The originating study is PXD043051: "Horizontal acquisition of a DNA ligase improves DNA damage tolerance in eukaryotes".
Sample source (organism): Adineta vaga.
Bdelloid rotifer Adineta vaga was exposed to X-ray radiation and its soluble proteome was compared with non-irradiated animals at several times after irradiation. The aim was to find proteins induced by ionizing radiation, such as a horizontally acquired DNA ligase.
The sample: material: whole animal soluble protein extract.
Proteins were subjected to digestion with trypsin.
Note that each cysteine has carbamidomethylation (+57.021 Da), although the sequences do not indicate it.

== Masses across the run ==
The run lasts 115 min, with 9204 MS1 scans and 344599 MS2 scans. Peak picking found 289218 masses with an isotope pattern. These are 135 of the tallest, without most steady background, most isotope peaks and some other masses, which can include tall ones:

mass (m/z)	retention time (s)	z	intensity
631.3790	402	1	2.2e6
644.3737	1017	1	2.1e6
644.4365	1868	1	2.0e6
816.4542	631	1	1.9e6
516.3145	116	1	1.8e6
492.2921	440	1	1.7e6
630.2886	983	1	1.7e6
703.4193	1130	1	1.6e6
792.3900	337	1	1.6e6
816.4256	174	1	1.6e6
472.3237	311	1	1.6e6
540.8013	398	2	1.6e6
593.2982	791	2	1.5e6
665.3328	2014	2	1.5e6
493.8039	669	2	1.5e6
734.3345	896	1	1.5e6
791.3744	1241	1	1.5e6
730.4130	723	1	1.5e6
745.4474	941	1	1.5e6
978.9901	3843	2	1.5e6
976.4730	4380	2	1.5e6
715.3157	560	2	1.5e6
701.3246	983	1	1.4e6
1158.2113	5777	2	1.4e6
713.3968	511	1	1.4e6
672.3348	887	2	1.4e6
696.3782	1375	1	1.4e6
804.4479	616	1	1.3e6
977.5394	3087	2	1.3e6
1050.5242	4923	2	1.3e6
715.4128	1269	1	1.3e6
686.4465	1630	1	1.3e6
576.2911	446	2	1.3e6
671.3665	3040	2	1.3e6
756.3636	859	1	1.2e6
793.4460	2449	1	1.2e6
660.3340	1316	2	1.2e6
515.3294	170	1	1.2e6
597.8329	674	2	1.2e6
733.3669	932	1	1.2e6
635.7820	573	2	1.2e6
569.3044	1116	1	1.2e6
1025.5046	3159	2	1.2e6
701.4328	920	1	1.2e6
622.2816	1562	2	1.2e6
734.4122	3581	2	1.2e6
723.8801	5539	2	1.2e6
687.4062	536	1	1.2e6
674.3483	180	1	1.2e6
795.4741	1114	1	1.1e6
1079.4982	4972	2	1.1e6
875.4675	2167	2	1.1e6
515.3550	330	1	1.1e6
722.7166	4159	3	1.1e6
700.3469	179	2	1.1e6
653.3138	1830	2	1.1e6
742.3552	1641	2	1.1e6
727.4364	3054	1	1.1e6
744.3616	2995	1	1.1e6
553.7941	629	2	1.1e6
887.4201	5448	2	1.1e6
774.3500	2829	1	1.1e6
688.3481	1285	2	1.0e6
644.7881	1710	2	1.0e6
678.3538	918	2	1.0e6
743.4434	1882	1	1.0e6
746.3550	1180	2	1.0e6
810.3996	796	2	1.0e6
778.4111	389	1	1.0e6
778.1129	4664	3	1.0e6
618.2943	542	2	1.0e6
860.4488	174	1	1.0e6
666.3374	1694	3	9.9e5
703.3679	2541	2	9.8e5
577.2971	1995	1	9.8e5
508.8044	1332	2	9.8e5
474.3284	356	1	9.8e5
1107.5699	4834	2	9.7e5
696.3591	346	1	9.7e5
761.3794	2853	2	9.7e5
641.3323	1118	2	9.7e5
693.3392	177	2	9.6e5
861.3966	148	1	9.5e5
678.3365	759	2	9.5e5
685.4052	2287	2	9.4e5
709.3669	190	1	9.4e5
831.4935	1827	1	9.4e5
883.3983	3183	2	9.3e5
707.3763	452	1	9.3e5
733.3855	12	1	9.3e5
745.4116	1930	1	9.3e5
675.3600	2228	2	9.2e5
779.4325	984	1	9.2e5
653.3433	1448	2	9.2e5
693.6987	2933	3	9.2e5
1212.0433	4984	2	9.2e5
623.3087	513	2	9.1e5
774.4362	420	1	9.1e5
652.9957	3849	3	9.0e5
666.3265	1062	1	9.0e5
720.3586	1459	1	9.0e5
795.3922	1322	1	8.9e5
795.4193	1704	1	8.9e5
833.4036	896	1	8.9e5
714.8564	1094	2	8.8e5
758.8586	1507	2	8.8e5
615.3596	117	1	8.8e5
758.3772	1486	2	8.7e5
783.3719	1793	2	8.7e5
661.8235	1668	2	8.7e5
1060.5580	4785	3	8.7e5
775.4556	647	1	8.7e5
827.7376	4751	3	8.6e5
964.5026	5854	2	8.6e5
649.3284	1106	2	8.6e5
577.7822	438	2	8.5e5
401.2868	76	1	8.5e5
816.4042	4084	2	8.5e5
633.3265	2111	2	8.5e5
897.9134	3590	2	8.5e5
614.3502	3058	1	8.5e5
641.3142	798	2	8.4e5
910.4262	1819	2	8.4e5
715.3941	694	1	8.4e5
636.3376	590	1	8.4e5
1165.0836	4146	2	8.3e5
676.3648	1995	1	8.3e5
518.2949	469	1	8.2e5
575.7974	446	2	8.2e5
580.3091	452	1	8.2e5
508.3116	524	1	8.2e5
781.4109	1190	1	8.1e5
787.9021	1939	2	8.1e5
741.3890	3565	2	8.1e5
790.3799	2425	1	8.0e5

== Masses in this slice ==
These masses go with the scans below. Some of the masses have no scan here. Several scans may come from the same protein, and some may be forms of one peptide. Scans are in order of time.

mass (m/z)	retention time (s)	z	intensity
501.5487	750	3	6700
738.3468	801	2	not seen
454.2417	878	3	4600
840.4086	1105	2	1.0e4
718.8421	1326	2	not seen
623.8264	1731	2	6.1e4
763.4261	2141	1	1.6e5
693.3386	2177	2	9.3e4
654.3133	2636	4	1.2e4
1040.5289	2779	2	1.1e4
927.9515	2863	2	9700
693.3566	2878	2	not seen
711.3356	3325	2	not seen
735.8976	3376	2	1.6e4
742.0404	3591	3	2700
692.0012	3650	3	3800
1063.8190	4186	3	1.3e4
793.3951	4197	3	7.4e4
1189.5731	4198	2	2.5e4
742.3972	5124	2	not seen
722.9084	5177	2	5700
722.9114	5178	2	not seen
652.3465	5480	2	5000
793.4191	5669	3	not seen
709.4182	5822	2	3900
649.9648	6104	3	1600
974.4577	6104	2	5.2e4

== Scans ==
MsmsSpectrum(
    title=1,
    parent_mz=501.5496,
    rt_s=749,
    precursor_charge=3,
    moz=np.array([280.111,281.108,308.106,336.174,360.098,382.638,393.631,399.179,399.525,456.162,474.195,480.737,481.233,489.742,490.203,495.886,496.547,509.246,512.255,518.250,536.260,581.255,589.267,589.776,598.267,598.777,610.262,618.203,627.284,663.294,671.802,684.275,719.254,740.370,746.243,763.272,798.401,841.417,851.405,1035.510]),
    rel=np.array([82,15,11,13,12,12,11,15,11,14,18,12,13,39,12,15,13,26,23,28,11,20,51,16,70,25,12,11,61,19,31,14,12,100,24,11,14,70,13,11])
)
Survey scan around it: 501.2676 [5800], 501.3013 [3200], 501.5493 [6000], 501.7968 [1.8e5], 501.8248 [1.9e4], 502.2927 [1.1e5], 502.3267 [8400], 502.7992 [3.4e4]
Rank 1: CFCGHTLDEHAR
ID confidence: 0.99
Protein: Protein FAM221B (JYZ213_LOCUS12703, A0A819H5N4, Adineta steineri)
Fragment assignments:
- 512.255: y4
- 627.284: y5
- 740.370: y6
- 841.417: y7
- 489.742: y8++
- 518.250: y9++
- 598.267: y10++
- 399.179: y10+++
- 671.802: y11++
- 308.106: b2
- 763.272: b6
- 610.262: y5-NH3
- 480.737: y8-H2O++
- 481.233: y8-NH3++
- 509.246: y9-H2O++
- 589.267: y10-H2O++
- 663.294: y11-NH3++
- 280.111: a2

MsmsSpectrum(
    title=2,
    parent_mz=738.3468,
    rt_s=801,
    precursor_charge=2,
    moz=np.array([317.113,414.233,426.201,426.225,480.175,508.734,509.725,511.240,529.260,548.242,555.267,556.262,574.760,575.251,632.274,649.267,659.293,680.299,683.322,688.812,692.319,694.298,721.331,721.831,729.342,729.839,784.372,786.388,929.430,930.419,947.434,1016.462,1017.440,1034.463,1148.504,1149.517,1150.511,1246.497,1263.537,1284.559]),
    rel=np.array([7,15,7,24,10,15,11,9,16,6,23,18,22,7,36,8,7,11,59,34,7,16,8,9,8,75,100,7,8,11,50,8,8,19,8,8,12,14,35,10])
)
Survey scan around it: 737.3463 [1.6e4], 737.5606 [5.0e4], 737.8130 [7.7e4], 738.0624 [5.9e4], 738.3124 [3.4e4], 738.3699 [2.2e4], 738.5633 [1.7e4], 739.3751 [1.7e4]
Rank 1: VLDNSYTQENHR
ID confidence: 0.99
Protein: Uncharacterized protein (VCS650_LOCUS11320, A0A814C1Q0, Adineta steineri)
Fragment assignments:
- 426.225: y3
- 555.267: y4
- 683.322: y5
- 784.372: y6
- 947.434: y7
- 1034.463: y8
- 1148.504: y9
- 574.760: y9++
- 1263.537: y10
- 632.274: y10++
- 688.812: y11++
- 529.260: b5
- 692.319: b6
- 929.430: y7-H2O
- 930.419: y7-NH3
- 1016.462: y8-H2O
- 1017.440: y8-NH3
- 508.734: y8-H2O++
- 1246.497: y10-NH3
- 680.299: y11-NH3++
- 1284.559: b11-NH3
- 729.342: precursor-H2O++
- 729.839: precursor-NH3++
- 317.113: int DNS
- 480.175: int DNSY
- 1149.517: y9 13C

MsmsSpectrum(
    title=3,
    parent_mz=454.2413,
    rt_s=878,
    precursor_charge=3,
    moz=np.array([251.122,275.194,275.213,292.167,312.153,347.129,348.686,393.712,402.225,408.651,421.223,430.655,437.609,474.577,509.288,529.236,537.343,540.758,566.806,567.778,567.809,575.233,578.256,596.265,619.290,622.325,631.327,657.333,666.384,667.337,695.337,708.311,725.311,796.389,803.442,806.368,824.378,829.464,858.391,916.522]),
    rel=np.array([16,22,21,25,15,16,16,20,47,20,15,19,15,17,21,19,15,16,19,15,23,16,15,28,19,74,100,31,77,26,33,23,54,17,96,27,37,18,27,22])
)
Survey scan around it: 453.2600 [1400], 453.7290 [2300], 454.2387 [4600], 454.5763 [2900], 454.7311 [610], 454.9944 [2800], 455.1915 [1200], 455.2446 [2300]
Rank 1: VEDTIHDIYKK
ID confidence: 0.98
Protein: TMEM205-like domain-containing protein (XAT740_LOCUS32875, A0A815J8M2, Adineta ricciae)
Fragment assignments:
- 666.384: y5
- 803.442: y6
- 402.225: y6++
- 916.522: y7
- 509.288: y8++
- 566.806: y9++
- 631.327: y10++
- 421.223: y10+++
- 695.337: b6
- 393.712: y6-NH3++
- 622.325: y10-H2O++
- 292.167: int YK

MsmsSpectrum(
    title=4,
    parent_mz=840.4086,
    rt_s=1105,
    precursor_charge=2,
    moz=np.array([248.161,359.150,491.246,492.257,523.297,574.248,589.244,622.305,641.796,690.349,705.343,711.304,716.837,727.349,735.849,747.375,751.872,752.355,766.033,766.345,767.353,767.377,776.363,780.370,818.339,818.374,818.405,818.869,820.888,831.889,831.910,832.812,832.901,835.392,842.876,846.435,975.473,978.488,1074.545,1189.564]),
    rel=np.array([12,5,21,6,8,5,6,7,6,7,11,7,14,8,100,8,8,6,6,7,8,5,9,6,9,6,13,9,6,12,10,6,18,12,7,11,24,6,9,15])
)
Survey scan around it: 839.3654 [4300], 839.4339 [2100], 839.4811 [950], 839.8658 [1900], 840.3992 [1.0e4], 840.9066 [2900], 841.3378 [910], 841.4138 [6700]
Rank 1: SRLESSSVEVDNETK
ID confidence: 0.99
Protein: ACB domain-containing protein (IZO911_LOCUS15576, A0A819BLN9, Adineta steineri)
Fragment assignments:
- 248.161: y2
- 491.246: y4
- 705.343: y6
- 747.375: b7
- 846.435: b8
- 975.473: b9
- 1074.545: b10
- 1189.564: b11
- 716.837: b13++
- 767.353: b14++
- 589.244: y5-NH3
- 831.889: precursor-NH3++

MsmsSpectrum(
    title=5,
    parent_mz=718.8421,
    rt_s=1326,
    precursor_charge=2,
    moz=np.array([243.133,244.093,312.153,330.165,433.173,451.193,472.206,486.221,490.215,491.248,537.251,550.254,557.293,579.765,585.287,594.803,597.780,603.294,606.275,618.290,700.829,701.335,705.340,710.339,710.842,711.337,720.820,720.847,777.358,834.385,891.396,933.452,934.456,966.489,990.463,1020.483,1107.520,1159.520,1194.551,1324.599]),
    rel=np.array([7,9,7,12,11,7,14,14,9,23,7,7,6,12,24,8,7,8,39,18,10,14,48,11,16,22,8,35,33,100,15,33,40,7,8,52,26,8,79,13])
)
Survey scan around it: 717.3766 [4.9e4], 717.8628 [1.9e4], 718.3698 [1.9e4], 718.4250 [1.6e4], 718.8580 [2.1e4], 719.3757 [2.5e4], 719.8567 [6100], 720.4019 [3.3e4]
Against scan 4, this peptide measures about 243.13 Da lighter. Recurring here: scan 4's y4 and y6. Moved by the same mass: that scan's b8 to 603.294 (b6 here).
Rank 1: LESSSVEVDNETK
ID confidence: 0.99
Protein: ACB domain-containing protein (IZO911_LOCUS15576, A0A819BLN9, Adineta steineri)
Fragment assignments:
- 491.248: y4
- 606.275: y5
- 705.340: y6
- 834.385: y7
- 933.452: y8
- 1020.483: y9
- 1107.520: y10
- 1194.551: y11
- 597.780: y11++
- 243.133: b2
- 330.165: b3
- 603.294: b6
- 312.153: b3-H2O
- 486.221: b5-H2O
- 585.287: b6-H2O
- 710.339: precursor-NH3++
- 244.093: int NE
- 710.842: precursor-NH3++ 13C

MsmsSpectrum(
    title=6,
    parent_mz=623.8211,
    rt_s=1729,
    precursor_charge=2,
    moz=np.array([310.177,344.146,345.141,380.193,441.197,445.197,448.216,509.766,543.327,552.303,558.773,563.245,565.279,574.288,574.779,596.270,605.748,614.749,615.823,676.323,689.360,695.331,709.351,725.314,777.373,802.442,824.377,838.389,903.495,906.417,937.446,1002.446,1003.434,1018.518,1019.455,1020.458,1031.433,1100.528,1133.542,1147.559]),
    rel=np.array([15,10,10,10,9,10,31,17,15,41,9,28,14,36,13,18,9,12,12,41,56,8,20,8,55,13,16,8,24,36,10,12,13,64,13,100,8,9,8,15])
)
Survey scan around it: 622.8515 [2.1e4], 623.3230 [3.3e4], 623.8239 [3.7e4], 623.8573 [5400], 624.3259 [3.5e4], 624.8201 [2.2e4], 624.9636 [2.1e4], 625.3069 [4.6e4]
Rank 1: none found

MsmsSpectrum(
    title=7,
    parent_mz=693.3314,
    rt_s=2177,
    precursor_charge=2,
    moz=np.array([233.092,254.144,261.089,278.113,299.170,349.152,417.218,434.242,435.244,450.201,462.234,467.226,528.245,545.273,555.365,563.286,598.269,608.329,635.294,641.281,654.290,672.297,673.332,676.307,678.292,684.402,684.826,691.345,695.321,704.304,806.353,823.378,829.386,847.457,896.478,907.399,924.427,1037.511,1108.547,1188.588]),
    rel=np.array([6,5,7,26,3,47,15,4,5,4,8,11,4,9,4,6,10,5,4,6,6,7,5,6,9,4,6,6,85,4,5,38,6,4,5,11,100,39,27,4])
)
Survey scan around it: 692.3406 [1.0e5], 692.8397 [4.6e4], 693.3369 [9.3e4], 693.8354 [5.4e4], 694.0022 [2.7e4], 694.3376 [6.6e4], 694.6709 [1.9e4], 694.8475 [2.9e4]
Rank 1: YNAITQPMYER
ID confidence: 0.99
Protein: ACB domain-containing protein (IZO911_LOCUS15576, A0A819BLN9, Adineta steineri)
Fragment assignments:
- 467.226: y3
- 598.269: y4
- 695.321: y5
- 823.378: y6
- 924.427: y7
- 1037.511: y8
- 1108.547: y9
- 278.113: b2
- 349.152: b3
- 462.234: b4
- 563.286: b5
- 691.345: b6
- 450.201: y3-NH3
- 678.292: y5-NH3
- 806.353: y6-NH3
- 907.399: y7-NH3
- 261.089: b2-NH3
- 545.273: b5-H2O
- 673.332: b6-H2O
- 434.242: a4
- 684.826: precursor-NH3++
- 299.170: int NAI

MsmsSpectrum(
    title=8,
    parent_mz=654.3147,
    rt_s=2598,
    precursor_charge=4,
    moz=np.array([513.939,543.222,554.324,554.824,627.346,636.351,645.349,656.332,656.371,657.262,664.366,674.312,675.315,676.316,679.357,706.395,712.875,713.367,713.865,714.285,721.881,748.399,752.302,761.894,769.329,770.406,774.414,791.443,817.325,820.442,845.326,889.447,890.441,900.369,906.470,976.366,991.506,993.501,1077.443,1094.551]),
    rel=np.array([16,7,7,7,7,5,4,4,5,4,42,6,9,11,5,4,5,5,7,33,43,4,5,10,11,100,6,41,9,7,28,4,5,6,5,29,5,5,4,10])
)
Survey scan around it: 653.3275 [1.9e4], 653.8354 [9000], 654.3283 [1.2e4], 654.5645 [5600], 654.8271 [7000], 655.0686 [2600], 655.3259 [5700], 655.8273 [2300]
Rank 1: FHEENGMMVPDGYTSHVIRPAAR
ID confidence: 0.90
Protein: Protein FAM221B (JYZ213_LOCUS12703, A0A819H5N4, Adineta steineri)
Fragment assignments:
- 554.324: y10++
- 664.366: y12++
- 721.881: y13++
- 770.406: y14++
- 513.939: y14+++
- 543.222: b4
- 657.262: b5
- 714.285: b6
- 845.326: b7
- 976.366: b8
- 627.346: y11-NH3++
- 712.875: y13-H2O++
- 713.367: y13-NH3++
- 761.894: y14-NH3++
- 817.325: a7
- 554.824: y10++ 13C
- 713.865: y13-NH3++ 13C

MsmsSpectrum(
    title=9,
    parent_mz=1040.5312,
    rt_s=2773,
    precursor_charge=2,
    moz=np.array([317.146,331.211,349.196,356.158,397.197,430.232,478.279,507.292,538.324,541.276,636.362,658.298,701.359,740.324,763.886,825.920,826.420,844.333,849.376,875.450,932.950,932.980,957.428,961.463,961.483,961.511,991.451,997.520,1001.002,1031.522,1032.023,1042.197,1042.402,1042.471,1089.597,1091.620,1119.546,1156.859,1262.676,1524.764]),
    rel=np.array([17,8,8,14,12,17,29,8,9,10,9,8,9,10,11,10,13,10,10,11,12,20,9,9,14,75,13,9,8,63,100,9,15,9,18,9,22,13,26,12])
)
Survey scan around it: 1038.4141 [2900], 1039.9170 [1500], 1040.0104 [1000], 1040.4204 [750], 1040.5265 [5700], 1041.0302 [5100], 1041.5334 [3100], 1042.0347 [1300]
Rank 1: QSTAGVCSTPKPGLTDFVGR isolated at M+2
ID confidence: 0.75
Protein: ACB domain-containing protein (IZO911_LOCUS15576, A0A819BLN9, Adineta steineri), if the peptide is right
Fragment assignments:
- 331.211: y3
- 478.279: y4
- 961.511: y9
- 1089.597: y10
- 317.146: b3

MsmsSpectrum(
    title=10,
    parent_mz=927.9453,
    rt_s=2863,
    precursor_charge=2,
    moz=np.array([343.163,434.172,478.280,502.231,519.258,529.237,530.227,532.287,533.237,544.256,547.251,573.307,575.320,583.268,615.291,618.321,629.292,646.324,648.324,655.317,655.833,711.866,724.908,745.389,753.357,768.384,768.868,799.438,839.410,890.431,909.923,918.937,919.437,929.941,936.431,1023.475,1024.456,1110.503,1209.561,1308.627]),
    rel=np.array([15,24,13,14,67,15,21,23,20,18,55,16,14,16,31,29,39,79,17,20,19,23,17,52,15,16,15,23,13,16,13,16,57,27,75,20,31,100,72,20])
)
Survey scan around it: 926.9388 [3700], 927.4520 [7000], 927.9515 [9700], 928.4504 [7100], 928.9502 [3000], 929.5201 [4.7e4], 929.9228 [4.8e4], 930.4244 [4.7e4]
Rank 1: GFNDLVVSSPSHGYGYR
ID confidence: 0.99
Protein: Phosphatidylinositol-glycan-specific phospholipase D (EDS130_LOCUS26382, A0A814XU11, Adineta ricciae)
Fragment assignments:
- 615.291: y5
- 936.431: y8
- 1023.475: y9
- 1110.503: y10
- 1209.561: y11
- 1308.627: y12
- 768.868: y14++
- 434.172: b4
- 547.251: b5
- 646.324: b6
- 745.389: b7
- 919.437: b9
- 890.431: y16-H2O++
- 529.237: b5-H2O
- 530.227: b5-NH3
- 629.292: b6-NH3
- 519.258: a5
- 618.321: a6
- 918.937: precursor-H2O++
- 343.163: int NDL

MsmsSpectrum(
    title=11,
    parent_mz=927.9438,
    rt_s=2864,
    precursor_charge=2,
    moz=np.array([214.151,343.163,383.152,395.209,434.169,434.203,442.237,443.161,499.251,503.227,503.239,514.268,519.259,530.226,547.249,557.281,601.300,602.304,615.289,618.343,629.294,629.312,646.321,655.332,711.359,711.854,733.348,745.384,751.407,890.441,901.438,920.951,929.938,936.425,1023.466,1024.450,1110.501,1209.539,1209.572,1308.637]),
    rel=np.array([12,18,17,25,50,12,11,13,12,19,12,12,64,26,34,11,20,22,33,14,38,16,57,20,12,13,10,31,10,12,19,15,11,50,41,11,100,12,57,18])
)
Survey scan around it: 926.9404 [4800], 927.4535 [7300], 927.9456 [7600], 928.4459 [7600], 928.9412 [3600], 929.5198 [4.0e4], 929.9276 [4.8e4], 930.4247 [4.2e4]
Same precursor as scan 10 and at about the same time. Recurring here: scan 10's b6, b7, y5, y8, y9, y10, y11 and y12.
Rank 1: GFNDLVVSSPSHGYGYR
ID confidence: 0.99
Protein: Phosphatidylinositol-glycan-specific phospholipase D (EDS130_LOCUS26382, A0A814XU11, Adineta ricciae)
Fragment assignments:
- 395.209: y3
- 615.289: y5
- 936.425: y8
- 1023.466: y9
- 1110.501: y10
- 1209.572: y11
- 1308.637: y12
- 711.359: y13++
- 434.169: b4
- 547.249: b5
- 646.321: b6
- 745.384: b7
- 503.227: y9-H2O++
- 890.441: y16-H2O++
- 530.226: b5-NH3
- 629.294: b6-NH3
- 901.438: b9-H2O
- 519.259: a5
- 343.163: int NDL
- 711.854: y13++ 13C

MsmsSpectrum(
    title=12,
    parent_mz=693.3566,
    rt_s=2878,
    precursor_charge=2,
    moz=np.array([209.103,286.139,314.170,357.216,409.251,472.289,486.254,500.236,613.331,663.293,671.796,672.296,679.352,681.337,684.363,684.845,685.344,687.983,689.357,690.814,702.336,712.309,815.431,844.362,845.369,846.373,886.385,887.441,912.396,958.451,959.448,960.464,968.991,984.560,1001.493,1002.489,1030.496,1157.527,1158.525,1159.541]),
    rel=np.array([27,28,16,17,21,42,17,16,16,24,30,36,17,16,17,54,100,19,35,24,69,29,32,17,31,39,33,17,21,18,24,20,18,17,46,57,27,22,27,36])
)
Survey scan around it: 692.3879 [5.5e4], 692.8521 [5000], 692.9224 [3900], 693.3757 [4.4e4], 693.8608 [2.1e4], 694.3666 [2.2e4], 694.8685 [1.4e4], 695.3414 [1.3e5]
Rank 1: AVDVDAIDDPVTR
ID confidence: 0.80
Protein: Uncharacterized protein (XAT740_LOCUS42781, A0A815WRT5, Adineta ricciae), if the peptide is right
Fragment assignments:
- 472.289: y4
- 702.336: y6
- 815.431: y7
- 1001.493: y9
- 286.139: b3
- 500.236: b5
- 684.363: b7
- 684.845: precursor-NH3++
- 314.170: int VDV
- 1002.489: y9 13C

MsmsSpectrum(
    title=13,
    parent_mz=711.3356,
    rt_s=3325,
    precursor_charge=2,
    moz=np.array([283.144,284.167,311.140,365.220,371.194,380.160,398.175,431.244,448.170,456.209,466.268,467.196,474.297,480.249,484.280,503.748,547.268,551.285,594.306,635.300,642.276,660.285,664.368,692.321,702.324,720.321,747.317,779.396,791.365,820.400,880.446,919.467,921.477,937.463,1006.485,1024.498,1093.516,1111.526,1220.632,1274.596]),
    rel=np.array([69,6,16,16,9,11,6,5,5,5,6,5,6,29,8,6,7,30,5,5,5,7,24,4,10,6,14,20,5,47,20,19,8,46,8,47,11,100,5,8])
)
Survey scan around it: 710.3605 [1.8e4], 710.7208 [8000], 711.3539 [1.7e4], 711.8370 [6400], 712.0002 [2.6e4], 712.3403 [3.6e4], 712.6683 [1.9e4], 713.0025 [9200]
Rank 1: FYSSGTDLADFAK
ID confidence: 0.99
Protein: ACB domain-containing protein (IZO911_LOCUS15576, A0A819BLN9, Adineta steineri)
Fragment assignments:
- 365.220: y3
- 480.249: y4
- 551.285: y5
- 664.368: y6
- 779.396: y7
- 880.446: y8
- 937.463: y9
- 1024.498: y10
- 1111.526: y11
- 1274.596: y12
- 311.140: b2
- 398.175: b3
- 1006.485: y10-H2O
- 503.748: y10-H2O++
- 1093.516: y11-H2O
- 547.268: y11-H2O++
- 380.160: b3-H2O
- 467.196: b4-H2O
- 283.144: a2
- 702.324: precursor-H2O++

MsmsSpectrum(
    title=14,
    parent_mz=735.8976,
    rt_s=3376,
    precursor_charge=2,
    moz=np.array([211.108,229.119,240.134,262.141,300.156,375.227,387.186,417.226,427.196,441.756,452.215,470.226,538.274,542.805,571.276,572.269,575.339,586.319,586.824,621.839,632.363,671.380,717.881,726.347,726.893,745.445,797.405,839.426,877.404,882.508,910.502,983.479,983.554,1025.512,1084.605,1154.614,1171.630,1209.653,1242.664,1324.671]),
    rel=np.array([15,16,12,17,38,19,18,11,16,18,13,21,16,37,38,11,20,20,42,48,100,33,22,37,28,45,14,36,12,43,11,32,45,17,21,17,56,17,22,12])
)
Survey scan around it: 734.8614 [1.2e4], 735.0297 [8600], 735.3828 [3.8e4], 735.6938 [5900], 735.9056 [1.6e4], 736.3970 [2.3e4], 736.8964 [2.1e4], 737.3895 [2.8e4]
Rank 1: (+42.01)-SVASTTHIGSLLDK
ID confidence: 0.99
Protein: TATA-binding protein interacting (TIP20) domain-containing protein (EDS130_LOCUS3536, A0A813QZ87, Adineta ricciae)
Fragment assignments:
- 262.141: y2
- 375.227: y3
- 575.339: y5
- 632.363: y6
- 745.445: y7
- 882.508: y8
- 441.756: y8++
- 983.554: y9
- 1084.605: y10
- 542.805: y10++
- 1171.630: y11
- 586.319: y11++
- 1242.664: y12
- 621.839: y12++
- 671.380: y13++
- 229.119: b2
- 300.156: b3
- 387.186: b4
- 726.347: b7
- 839.426: b8
- 983.479: b10
- 1209.653: b12
- 1324.671: b13
- 1154.614: y11-NH3
- 211.108: b2-H2O
- 470.226: b5-H2O
- 571.276: b6-H2O
- 726.893: precursor-H2O++
- 427.196: int STTH

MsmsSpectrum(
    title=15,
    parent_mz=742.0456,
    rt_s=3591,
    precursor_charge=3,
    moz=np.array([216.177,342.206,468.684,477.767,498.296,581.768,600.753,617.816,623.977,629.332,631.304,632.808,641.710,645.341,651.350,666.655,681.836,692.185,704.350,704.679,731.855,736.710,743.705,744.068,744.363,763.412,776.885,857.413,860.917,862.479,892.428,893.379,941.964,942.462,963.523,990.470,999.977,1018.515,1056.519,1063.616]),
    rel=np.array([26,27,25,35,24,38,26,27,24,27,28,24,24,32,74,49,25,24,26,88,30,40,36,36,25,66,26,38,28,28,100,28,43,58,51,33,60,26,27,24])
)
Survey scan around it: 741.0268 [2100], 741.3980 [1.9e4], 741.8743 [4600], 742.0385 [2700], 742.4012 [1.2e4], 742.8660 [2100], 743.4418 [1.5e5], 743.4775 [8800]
Rank 1: LLDVACHDTHVTVQEFALR
ID confidence: 0.90
Protein: non-specific serine/threonine protein kinase (EDS130_LOCUS12507, A0A814DDD3, Adineta ricciae)
Fragment assignments:
- 763.412: y6
- 862.479: y7
- 963.523: y8
- 776.885: y13++
- 892.428: y15++
- 941.964: y16++
- 666.655: y17+++
- 704.350: y18+++
- 342.206: b3
- 581.768: b10++
- 631.304: b11++
- 681.836: b12++
- 990.470: y17-H2O++
- 942.462: y16++ 13C

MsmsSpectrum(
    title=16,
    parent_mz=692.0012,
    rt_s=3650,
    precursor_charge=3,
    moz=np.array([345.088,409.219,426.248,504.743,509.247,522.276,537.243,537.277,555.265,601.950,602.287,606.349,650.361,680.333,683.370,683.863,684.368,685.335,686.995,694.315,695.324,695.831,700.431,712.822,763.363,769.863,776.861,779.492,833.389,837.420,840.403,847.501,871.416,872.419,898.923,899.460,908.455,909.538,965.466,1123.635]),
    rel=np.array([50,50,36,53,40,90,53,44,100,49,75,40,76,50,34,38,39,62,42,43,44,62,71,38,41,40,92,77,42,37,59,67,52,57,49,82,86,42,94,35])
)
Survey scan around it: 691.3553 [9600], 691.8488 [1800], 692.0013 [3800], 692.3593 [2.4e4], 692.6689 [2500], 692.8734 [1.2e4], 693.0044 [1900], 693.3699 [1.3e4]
Rank 1: GTLHQIAEDTHWYPFMK
ID confidence: 0.99
Protein: Phosphatidylinositol-glycan-specific phospholipase D (EDS130_LOCUS26382, A0A814XU11, Adineta ricciae)
Fragment assignments:
- 522.276: y4
- 685.335: y5
- 871.416: y6
- 504.743: y7++
- 555.265: y8++
- 712.822: y11++
- 833.389: y13++
- 409.219: b4
- 537.277: b5
- 650.361: b6
- 965.466: b9
- 602.287: b11++
- 695.324: b12++
- 776.861: b13++
- 898.923: b15++
- 695.831: b12++ 13C
- 872.419: y6 13C

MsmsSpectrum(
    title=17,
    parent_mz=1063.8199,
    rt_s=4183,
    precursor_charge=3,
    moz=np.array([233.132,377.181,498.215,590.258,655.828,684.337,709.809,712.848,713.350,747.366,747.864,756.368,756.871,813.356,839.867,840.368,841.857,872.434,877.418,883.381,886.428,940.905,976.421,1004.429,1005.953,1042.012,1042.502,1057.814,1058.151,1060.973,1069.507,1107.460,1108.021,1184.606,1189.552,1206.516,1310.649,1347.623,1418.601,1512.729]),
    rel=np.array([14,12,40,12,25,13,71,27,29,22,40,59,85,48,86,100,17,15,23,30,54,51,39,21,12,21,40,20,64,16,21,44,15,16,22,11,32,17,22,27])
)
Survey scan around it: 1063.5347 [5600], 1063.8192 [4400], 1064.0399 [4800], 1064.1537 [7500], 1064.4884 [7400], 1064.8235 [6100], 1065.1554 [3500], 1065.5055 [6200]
Rank 1: NYVLQHQDALQGGSPYPDVMYD(+14.02)SVCYR
ID confidence: 0.40
Protein: Phosphatidylinositol-glycan-specific phospholipase D (EDS130_LOCUS26382, A0A814XU11, Adineta ricciae), if the peptide is right
Fragment assignments:
- 498.215: y3
- 813.356: y6
- 976.421: y7
- 1107.460: y8
- 1206.516: y9
- 1418.601: y11
- 709.809: y11++
- 839.867: y13++
- 883.381: y14++
- 1004.429: y17++
- 1060.973: y18++
- 377.181: b3
- 1069.507: b9
- 1310.649: b11
- 655.828: b11++
- 684.337: b12++
- 712.848: b13++
- 756.368: b14++
- 886.428: b16++
- 747.366: b14-H2O++
- 877.418: b16-H2O++
- 1057.814: precursor-H2O+++
- 1058.151: precursor-NH3+++
- 713.350: b13++ 13C
- 747.864: b14-H2O++ 13C
- 756.871: b14++ 13C
- 840.368: y13++ 13C

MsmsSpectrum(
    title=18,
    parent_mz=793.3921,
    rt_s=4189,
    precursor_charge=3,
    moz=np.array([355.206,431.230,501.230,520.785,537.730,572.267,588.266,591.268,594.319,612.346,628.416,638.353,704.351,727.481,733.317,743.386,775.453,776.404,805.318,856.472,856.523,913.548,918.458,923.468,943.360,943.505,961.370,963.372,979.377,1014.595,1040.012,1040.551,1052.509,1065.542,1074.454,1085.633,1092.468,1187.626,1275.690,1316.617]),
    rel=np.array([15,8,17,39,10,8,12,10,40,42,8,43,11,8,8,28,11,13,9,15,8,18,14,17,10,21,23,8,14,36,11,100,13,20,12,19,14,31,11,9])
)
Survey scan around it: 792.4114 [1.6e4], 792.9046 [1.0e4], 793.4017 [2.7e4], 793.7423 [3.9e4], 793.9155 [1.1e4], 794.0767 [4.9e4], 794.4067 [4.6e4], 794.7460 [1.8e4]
Rank 1: TAQSAEGCSSLVFPSLMGSLHAK
ID confidence: 0.99
Protein: ACB domain-containing protein (IZO911_LOCUS15576, A0A819BLN9, Adineta steineri)
Fragment assignments:
- 355.206: y3
- 612.346: y6
- 743.386: y7
- 856.472: y8
- 943.505: y9
- 1040.551: y10
- 520.785: y10++
- 1187.626: y11
- 594.319: y11++
- 588.266: b6
- 805.318: b8
- 979.377: b10
- 1092.468: b11
- 961.370: b10-H2O
- 1074.454: b11-H2O
- 431.230: int VFPS
Probable co-eluting peptide: SAITYEFCAGIIDK, 2+, precursor 794.39. Ions: y7 776.404, y8 923.468, y9 1052.509, y11 1316.617

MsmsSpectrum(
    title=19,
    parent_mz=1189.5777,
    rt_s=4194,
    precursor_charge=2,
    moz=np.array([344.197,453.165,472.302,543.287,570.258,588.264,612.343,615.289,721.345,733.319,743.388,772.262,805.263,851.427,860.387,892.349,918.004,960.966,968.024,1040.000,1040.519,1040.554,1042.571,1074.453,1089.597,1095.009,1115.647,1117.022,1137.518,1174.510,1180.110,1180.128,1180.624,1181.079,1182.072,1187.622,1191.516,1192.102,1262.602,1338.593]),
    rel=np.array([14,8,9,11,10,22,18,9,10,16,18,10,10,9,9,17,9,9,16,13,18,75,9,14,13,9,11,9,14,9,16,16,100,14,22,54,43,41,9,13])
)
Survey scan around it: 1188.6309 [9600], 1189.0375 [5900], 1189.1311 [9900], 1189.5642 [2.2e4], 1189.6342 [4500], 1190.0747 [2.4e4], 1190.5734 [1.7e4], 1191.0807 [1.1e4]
Same neutral mass as scan 18, in a different charge state and at about the same time. Shared peaks include that scan's b6, y6, y7, y10 and y11.
Rank 1: TAQSAEGCSSLVFPSLMGSLHAK
ID confidence: 0.90
Protein: ACB domain-containing protein (IZO911_LOCUS15576, A0A819BLN9, Adineta steineri)
Fragment assignments:
- 612.343: y6
- 743.388: y7
- 1040.554: y10
- 1187.622: y11
- 588.264: b6
- 892.349: b9
- 1191.516: b12
- 1338.593: b13
- 1095.009: y21-NH3++
- 570.258: b6-H2O
- 1074.453: b11-H2O
- 1174.510: b12-NH3
- 1181.079: precursor-NH3++
- 344.197: int VFP

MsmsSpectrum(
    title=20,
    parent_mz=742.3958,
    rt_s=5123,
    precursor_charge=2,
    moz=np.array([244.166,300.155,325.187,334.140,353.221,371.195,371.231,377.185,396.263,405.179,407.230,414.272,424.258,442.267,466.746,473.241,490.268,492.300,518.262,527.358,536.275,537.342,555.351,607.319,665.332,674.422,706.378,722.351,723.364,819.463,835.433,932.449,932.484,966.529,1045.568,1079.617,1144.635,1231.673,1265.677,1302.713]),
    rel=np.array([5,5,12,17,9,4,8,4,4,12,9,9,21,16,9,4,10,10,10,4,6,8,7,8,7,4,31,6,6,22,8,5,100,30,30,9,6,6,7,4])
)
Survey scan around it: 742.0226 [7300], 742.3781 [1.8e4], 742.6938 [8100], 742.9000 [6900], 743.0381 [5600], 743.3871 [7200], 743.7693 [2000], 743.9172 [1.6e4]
Rank 1: FADALFLGLEYPK
ID confidence: 0.99
Protein: Phosphatidylinositol-glycan-specific phospholipase D (EDS130_LOCUS26382, A0A814XU11, Adineta ricciae)
Fragment assignments:
- 244.166: y2
- 407.230: y3
- 536.275: y4
- 706.378: y6
- 819.463: y7
- 966.529: y8
- 1079.617: y9
- 1265.677: y11
- 334.140: b3
- 405.179: b4
- 518.262: b5
- 665.332: b6
- 835.433: b8
- 377.185: a4
- 490.268: a5
- 300.155: int DAL
- 371.195: int ADAL

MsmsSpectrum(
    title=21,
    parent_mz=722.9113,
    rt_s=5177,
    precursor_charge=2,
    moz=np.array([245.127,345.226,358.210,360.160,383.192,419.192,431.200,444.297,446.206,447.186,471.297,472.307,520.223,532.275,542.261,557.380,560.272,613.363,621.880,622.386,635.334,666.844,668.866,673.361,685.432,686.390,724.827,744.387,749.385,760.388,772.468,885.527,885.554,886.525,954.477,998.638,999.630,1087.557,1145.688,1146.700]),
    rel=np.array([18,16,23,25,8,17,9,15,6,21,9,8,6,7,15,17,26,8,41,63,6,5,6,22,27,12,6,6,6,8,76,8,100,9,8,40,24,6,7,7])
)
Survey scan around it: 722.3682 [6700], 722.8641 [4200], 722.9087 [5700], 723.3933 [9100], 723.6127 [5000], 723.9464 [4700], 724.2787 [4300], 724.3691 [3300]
Rank 1: no confident match

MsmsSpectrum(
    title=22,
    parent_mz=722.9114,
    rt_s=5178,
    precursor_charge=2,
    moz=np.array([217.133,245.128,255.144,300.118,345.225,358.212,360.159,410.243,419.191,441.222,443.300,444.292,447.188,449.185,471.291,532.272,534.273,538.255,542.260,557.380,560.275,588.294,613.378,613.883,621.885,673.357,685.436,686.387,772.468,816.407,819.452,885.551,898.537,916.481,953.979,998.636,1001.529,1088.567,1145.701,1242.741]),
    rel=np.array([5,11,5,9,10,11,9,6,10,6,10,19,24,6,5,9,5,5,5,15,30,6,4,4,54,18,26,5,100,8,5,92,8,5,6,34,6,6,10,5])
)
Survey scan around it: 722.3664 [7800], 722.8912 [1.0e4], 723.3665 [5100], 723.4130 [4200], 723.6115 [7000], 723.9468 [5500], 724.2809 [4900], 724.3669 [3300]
Rank 1: none found

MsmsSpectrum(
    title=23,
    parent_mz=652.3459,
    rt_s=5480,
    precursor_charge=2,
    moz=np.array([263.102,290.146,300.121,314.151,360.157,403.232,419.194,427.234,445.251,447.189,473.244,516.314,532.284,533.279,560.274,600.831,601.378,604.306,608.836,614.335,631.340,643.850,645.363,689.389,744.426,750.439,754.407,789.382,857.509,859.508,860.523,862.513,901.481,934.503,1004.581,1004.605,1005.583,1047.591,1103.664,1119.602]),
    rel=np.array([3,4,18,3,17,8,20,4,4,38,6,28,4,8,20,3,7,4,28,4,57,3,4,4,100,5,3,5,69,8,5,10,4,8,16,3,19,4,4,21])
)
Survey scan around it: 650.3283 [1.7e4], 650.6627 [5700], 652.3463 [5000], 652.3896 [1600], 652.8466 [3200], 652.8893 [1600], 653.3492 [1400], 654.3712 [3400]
Rank 1: SPDFILDILN(+0.98)R
ID confidence: 0.99
Protein: Integrator complex subunit 1 (EDS130_LOCUS5967, A0A813UHF0, Adineta ricciae)
Fragment assignments:
- 290.146: y2
- 403.232: y3
- 516.314: y4
- 631.340: y5
- 744.426: y6
- 857.509: y7
- 1004.581: y8
- 1119.602: y9
- 608.836: y10++
- 300.121: b3
- 447.189: b4
- 560.274: b5
- 901.481: b8
- 419.194: a4
- 263.102: int DF
- 360.157: int PDF
- 473.244: int PDFI
- 1005.583: y8 13C

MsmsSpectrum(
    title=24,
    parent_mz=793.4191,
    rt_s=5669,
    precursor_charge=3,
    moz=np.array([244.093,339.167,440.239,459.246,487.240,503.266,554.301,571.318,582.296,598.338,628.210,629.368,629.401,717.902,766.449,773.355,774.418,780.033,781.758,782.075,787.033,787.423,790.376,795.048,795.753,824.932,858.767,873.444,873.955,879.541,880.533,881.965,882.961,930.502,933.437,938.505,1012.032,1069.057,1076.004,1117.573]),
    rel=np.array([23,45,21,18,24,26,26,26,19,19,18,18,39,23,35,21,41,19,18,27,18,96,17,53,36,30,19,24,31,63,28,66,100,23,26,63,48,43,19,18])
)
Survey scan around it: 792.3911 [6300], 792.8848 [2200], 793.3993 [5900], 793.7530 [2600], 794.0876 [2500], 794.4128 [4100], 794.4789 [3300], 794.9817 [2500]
Rank 1: QLNFINTNYDYIIHDLLIR
ID confidence: 0.99
Protein: Integrator complex subunit 1 (EDS130_LOCUS5967, A0A813UHF0, Adineta ricciae)
Fragment assignments:
- 629.401: y5
- 766.449: y6
- 879.541: y7
- 774.418: y12++
- 824.932: y13++
- 881.965: y14++
- 938.505: y15++
- 1012.032: y16++
- 1069.057: y17++
- 503.266: b4
- 873.444: y14-NH3++
- 339.167: b3-NH3
- 598.338: b5-H2O
- 787.423: precursor-H2O+++

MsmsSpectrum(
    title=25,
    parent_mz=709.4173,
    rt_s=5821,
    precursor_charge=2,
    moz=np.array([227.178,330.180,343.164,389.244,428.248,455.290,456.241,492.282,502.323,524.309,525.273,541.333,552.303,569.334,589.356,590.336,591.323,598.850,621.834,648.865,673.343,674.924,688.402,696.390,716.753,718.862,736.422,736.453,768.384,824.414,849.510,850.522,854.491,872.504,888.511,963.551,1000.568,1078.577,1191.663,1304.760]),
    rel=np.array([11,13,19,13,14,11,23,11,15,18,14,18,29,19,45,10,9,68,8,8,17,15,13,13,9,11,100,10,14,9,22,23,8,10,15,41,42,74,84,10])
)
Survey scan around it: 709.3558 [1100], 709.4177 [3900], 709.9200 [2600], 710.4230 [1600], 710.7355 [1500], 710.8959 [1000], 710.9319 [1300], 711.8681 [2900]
Rank 1: LLLDNIFSILEK
ID confidence: 0.50
Could also be: ILLDNIFSILEK 0.50
These differ only by I and L, which have the same mass.
Protein: Uncharacterized protein (XAT740_LOCUS42781, A0A815WRT5, Adineta ricciae)
Fragment assignments under the best match:
- 389.244: y3
- 502.323: y4
- 589.356: y5
- 736.422: y6
- 849.510: y7
- 963.551: y8
- 1078.577: y9
- 1191.663: y10
- 1304.760: y11
- 227.178: b2
- 455.290: b4
- 569.334: b5
- 552.303: b5-NH3
- 541.333: a5
- 343.164: int LDN

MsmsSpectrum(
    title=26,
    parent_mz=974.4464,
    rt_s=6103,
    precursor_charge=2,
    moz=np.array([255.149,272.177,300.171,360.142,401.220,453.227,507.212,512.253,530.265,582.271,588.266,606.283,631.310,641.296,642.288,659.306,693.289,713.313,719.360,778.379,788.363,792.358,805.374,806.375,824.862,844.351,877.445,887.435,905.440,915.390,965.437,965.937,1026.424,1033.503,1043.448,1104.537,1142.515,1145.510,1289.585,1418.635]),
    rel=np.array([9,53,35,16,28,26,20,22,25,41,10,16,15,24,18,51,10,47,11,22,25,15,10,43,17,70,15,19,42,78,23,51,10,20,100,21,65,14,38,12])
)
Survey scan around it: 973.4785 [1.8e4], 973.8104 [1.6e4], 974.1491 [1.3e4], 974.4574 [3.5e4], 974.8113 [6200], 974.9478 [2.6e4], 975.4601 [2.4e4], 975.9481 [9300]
Rank 1: WLTEEFVQAMMEFMR
ID confidence: 0.95
Could also be: LWTEEFVQAMMEFMR 0.05
Two adjacent residues could be the other way round.
Protein: ACB domain-containing protein (IZO911_LOCUS15576, A0A819BLN9, Adineta steineri)
Fragment assignments under the best match:
- 453.227: y3
- 582.271: y4
- 713.313: y5
- 844.351: y6
- 915.390: y7
- 1043.448: y8
- 1142.515: y9
- 1289.585: y10
- 1418.635: y11
- 824.862: y13++
- 300.171: b2
- 401.220: b3
- 530.265: b4
- 659.306: b5
- 806.375: b6
- 905.440: b7
- 1033.503: b8
- 1104.537: b9
- 1026.424: y8-NH3
- 512.253: b4-H2O
- 641.296: b5-H2O
- 788.363: b6-H2O
- 887.435: b7-H2O
- 272.177: a2
- 631.310: a5
- 778.379: a6
- 877.445: a7
- 965.437: precursor-H2O++
- 965.937: precursor-NH3++
- 360.142: int TEE
- 507.212: int TEEF

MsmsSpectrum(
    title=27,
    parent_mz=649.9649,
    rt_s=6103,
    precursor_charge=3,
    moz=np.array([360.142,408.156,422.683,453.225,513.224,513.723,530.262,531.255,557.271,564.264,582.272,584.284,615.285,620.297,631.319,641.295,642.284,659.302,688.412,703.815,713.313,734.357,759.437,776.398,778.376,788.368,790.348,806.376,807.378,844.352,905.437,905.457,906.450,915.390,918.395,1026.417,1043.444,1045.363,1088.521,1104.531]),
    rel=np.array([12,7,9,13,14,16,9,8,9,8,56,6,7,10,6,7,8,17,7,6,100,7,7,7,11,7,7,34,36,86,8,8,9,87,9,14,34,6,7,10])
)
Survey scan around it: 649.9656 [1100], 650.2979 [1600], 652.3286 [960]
Same neutral mass as scan 26, in a different charge state and at about the same time. Recurring here: that scan's b7, b9, y3, y4, y5, y6, y7 and y8.
Rank 1: WLTEEFVQAMMEFMR
ID confidence: 0.99
Protein: ACB domain-containing protein (IZO911_LOCUS15576, A0A819BLN9, Adineta steineri)
Fragment assignments:
- 453.225: y3
- 582.272: y4
- 713.313: y5
- 844.352: y6
- 422.683: y6++
- 915.390: y7
- 1043.444: y8
- 530.262: b4
- 659.302: b5
- 806.376: b6
- 905.437: b7
- 1104.531: b9
- 564.264: y4-H2O
- 1026.417: y8-NH3
- 513.224: y8-H2O++
- 513.723: y8-NH3++
- 641.295: b5-H2O
- 788.368: b6-H2O
- 778.376: a6
- 360.142: int TEE
- 408.156: int MEF
- 807.378: b6 13C

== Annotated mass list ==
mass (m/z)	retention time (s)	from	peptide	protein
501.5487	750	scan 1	CFCGHTLDEHAR	Protein FAM221B (A0A819H5N4)
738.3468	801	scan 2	VLDNSYTQENHR	Uncharacterized protein (A0A814C1Q0)
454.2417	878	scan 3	VEDTIHDIYKK	TMEM205-like domain-containing protein (A0A815J8M2)
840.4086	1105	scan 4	SRLESSSVEVDNETK	ACB domain-containing protein (A0A819BLN9)
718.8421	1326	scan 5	LESSSVEVDNETK	ACB domain-containing protein (A0A819BLN9)
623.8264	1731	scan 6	unknown	-
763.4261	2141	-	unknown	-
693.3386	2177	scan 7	YNAITQPMYER	ACB domain-containing protein (A0A819BLN9)
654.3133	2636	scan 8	FHEENGMMVPDGYTSHVIRPAAR	Protein FAM221B (A0A819H5N4)
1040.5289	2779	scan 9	QSTAGVCSTPKPGLTDFVGR isolated at M+2 (uncertain)	ACB domain-containing protein (A0A819BLN9), if the peptide is right
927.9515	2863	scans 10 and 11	GFNDLVVSSPSHGYGYR	Phosphatidylinositol-glycan-specific phospholipase D (A0A814XU11)
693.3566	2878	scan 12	AVDVDAIDDPVTR (uncertain)	Uncharacterized protein (A0A815WRT5), if the peptide is right
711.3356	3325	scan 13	FYSSGTDLADFAK	ACB domain-containing protein (A0A819BLN9)
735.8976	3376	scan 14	(+42.01)-SVASTTHIGSLLDK	TATA-binding protein interacting (TIP20) domain-containing protein (A0A813QZ87)
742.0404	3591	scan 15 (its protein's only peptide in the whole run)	LLDVACHDTHVTVQEFALR	non-specific serine/threonine protein kinase (A0A814DDD3) (rests on one peptide)
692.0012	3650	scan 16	GTLHQIAEDTHWYPFMK	Phosphatidylinositol-glycan-specific phospholipase D (A0A814XU11)
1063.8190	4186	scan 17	NYVLQHQDALQGGSPYPDVMYD(+14.02)SVCYR (only a guess)	Phosphatidylinositol-glycan-specific phospholipase D (A0A814XU11), if the peptide is right
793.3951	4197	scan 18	TAQSAEGCSSLVFPSLMGSLHAK	ACB domain-containing protein (A0A819BLN9)
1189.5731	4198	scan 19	TAQSAEGCSSLVFPSLMGSLHAK	ACB domain-containing protein (A0A819BLN9)
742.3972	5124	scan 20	FADALFLGLEYPK	Phosphatidylinositol-glycan-specific phospholipase D (A0A814XU11)
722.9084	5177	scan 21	unknown	-
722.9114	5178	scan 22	unknown	-
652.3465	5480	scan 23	SPDFILDILN(+0.98)R	Integrator complex subunit 1 (A0A813UHF0)
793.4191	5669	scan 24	QLNFINTNYDYIIHDLLIR	Integrator complex subunit 1 (A0A813UHF0)
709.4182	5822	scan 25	LLLDNIFSILEK (I or L uncertain)	Uncharacterized protein (A0A815WRT5)
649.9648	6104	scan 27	WLTEEFVQAMMEFMR	ACB domain-containing protein (A0A819BLN9)
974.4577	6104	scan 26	WLTEEFVQAMMEFMR	ACB domain-containing protein (A0A819BLN9)

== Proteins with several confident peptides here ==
- Scans 1 and 8: 2 peptides of Protein FAM221B (JYZ213_LOCUS12703, A0A819H5N4, Adineta steineri). These scans cover residues 54-76 and 135-146 of its 351 residues.
- Scans 4, 5, 7, 13, 18, 19, 26 and 27: 6 peptides of ACB domain-containing protein (IZO911_LOCUS15576, A0A819BLN9, Adineta steineri). These scans cover residues 36-50, 158-168, 193-205, 276-298 and 376-390 of its 396 residues. Scan 9 may belong here too.
- Scans 10, 11, 16 and 20: 3 peptides of Phosphatidylinositol-glycan-specific phospholipase D (EDS130_LOCUS26382, A0A814XU11, Adineta ricciae). These scans cover residues 70-86, 224-236 and 437-453 of its 784 residues. Scan 17 may belong here too.
- Scans 23 and 24: 2 peptides of Integrator complex subunit 1 (EDS130_LOCUS5967, A0A813UHF0, Adineta ricciae). These scans cover residues 1024-1034 and 2083-2101 of its 2520 residues.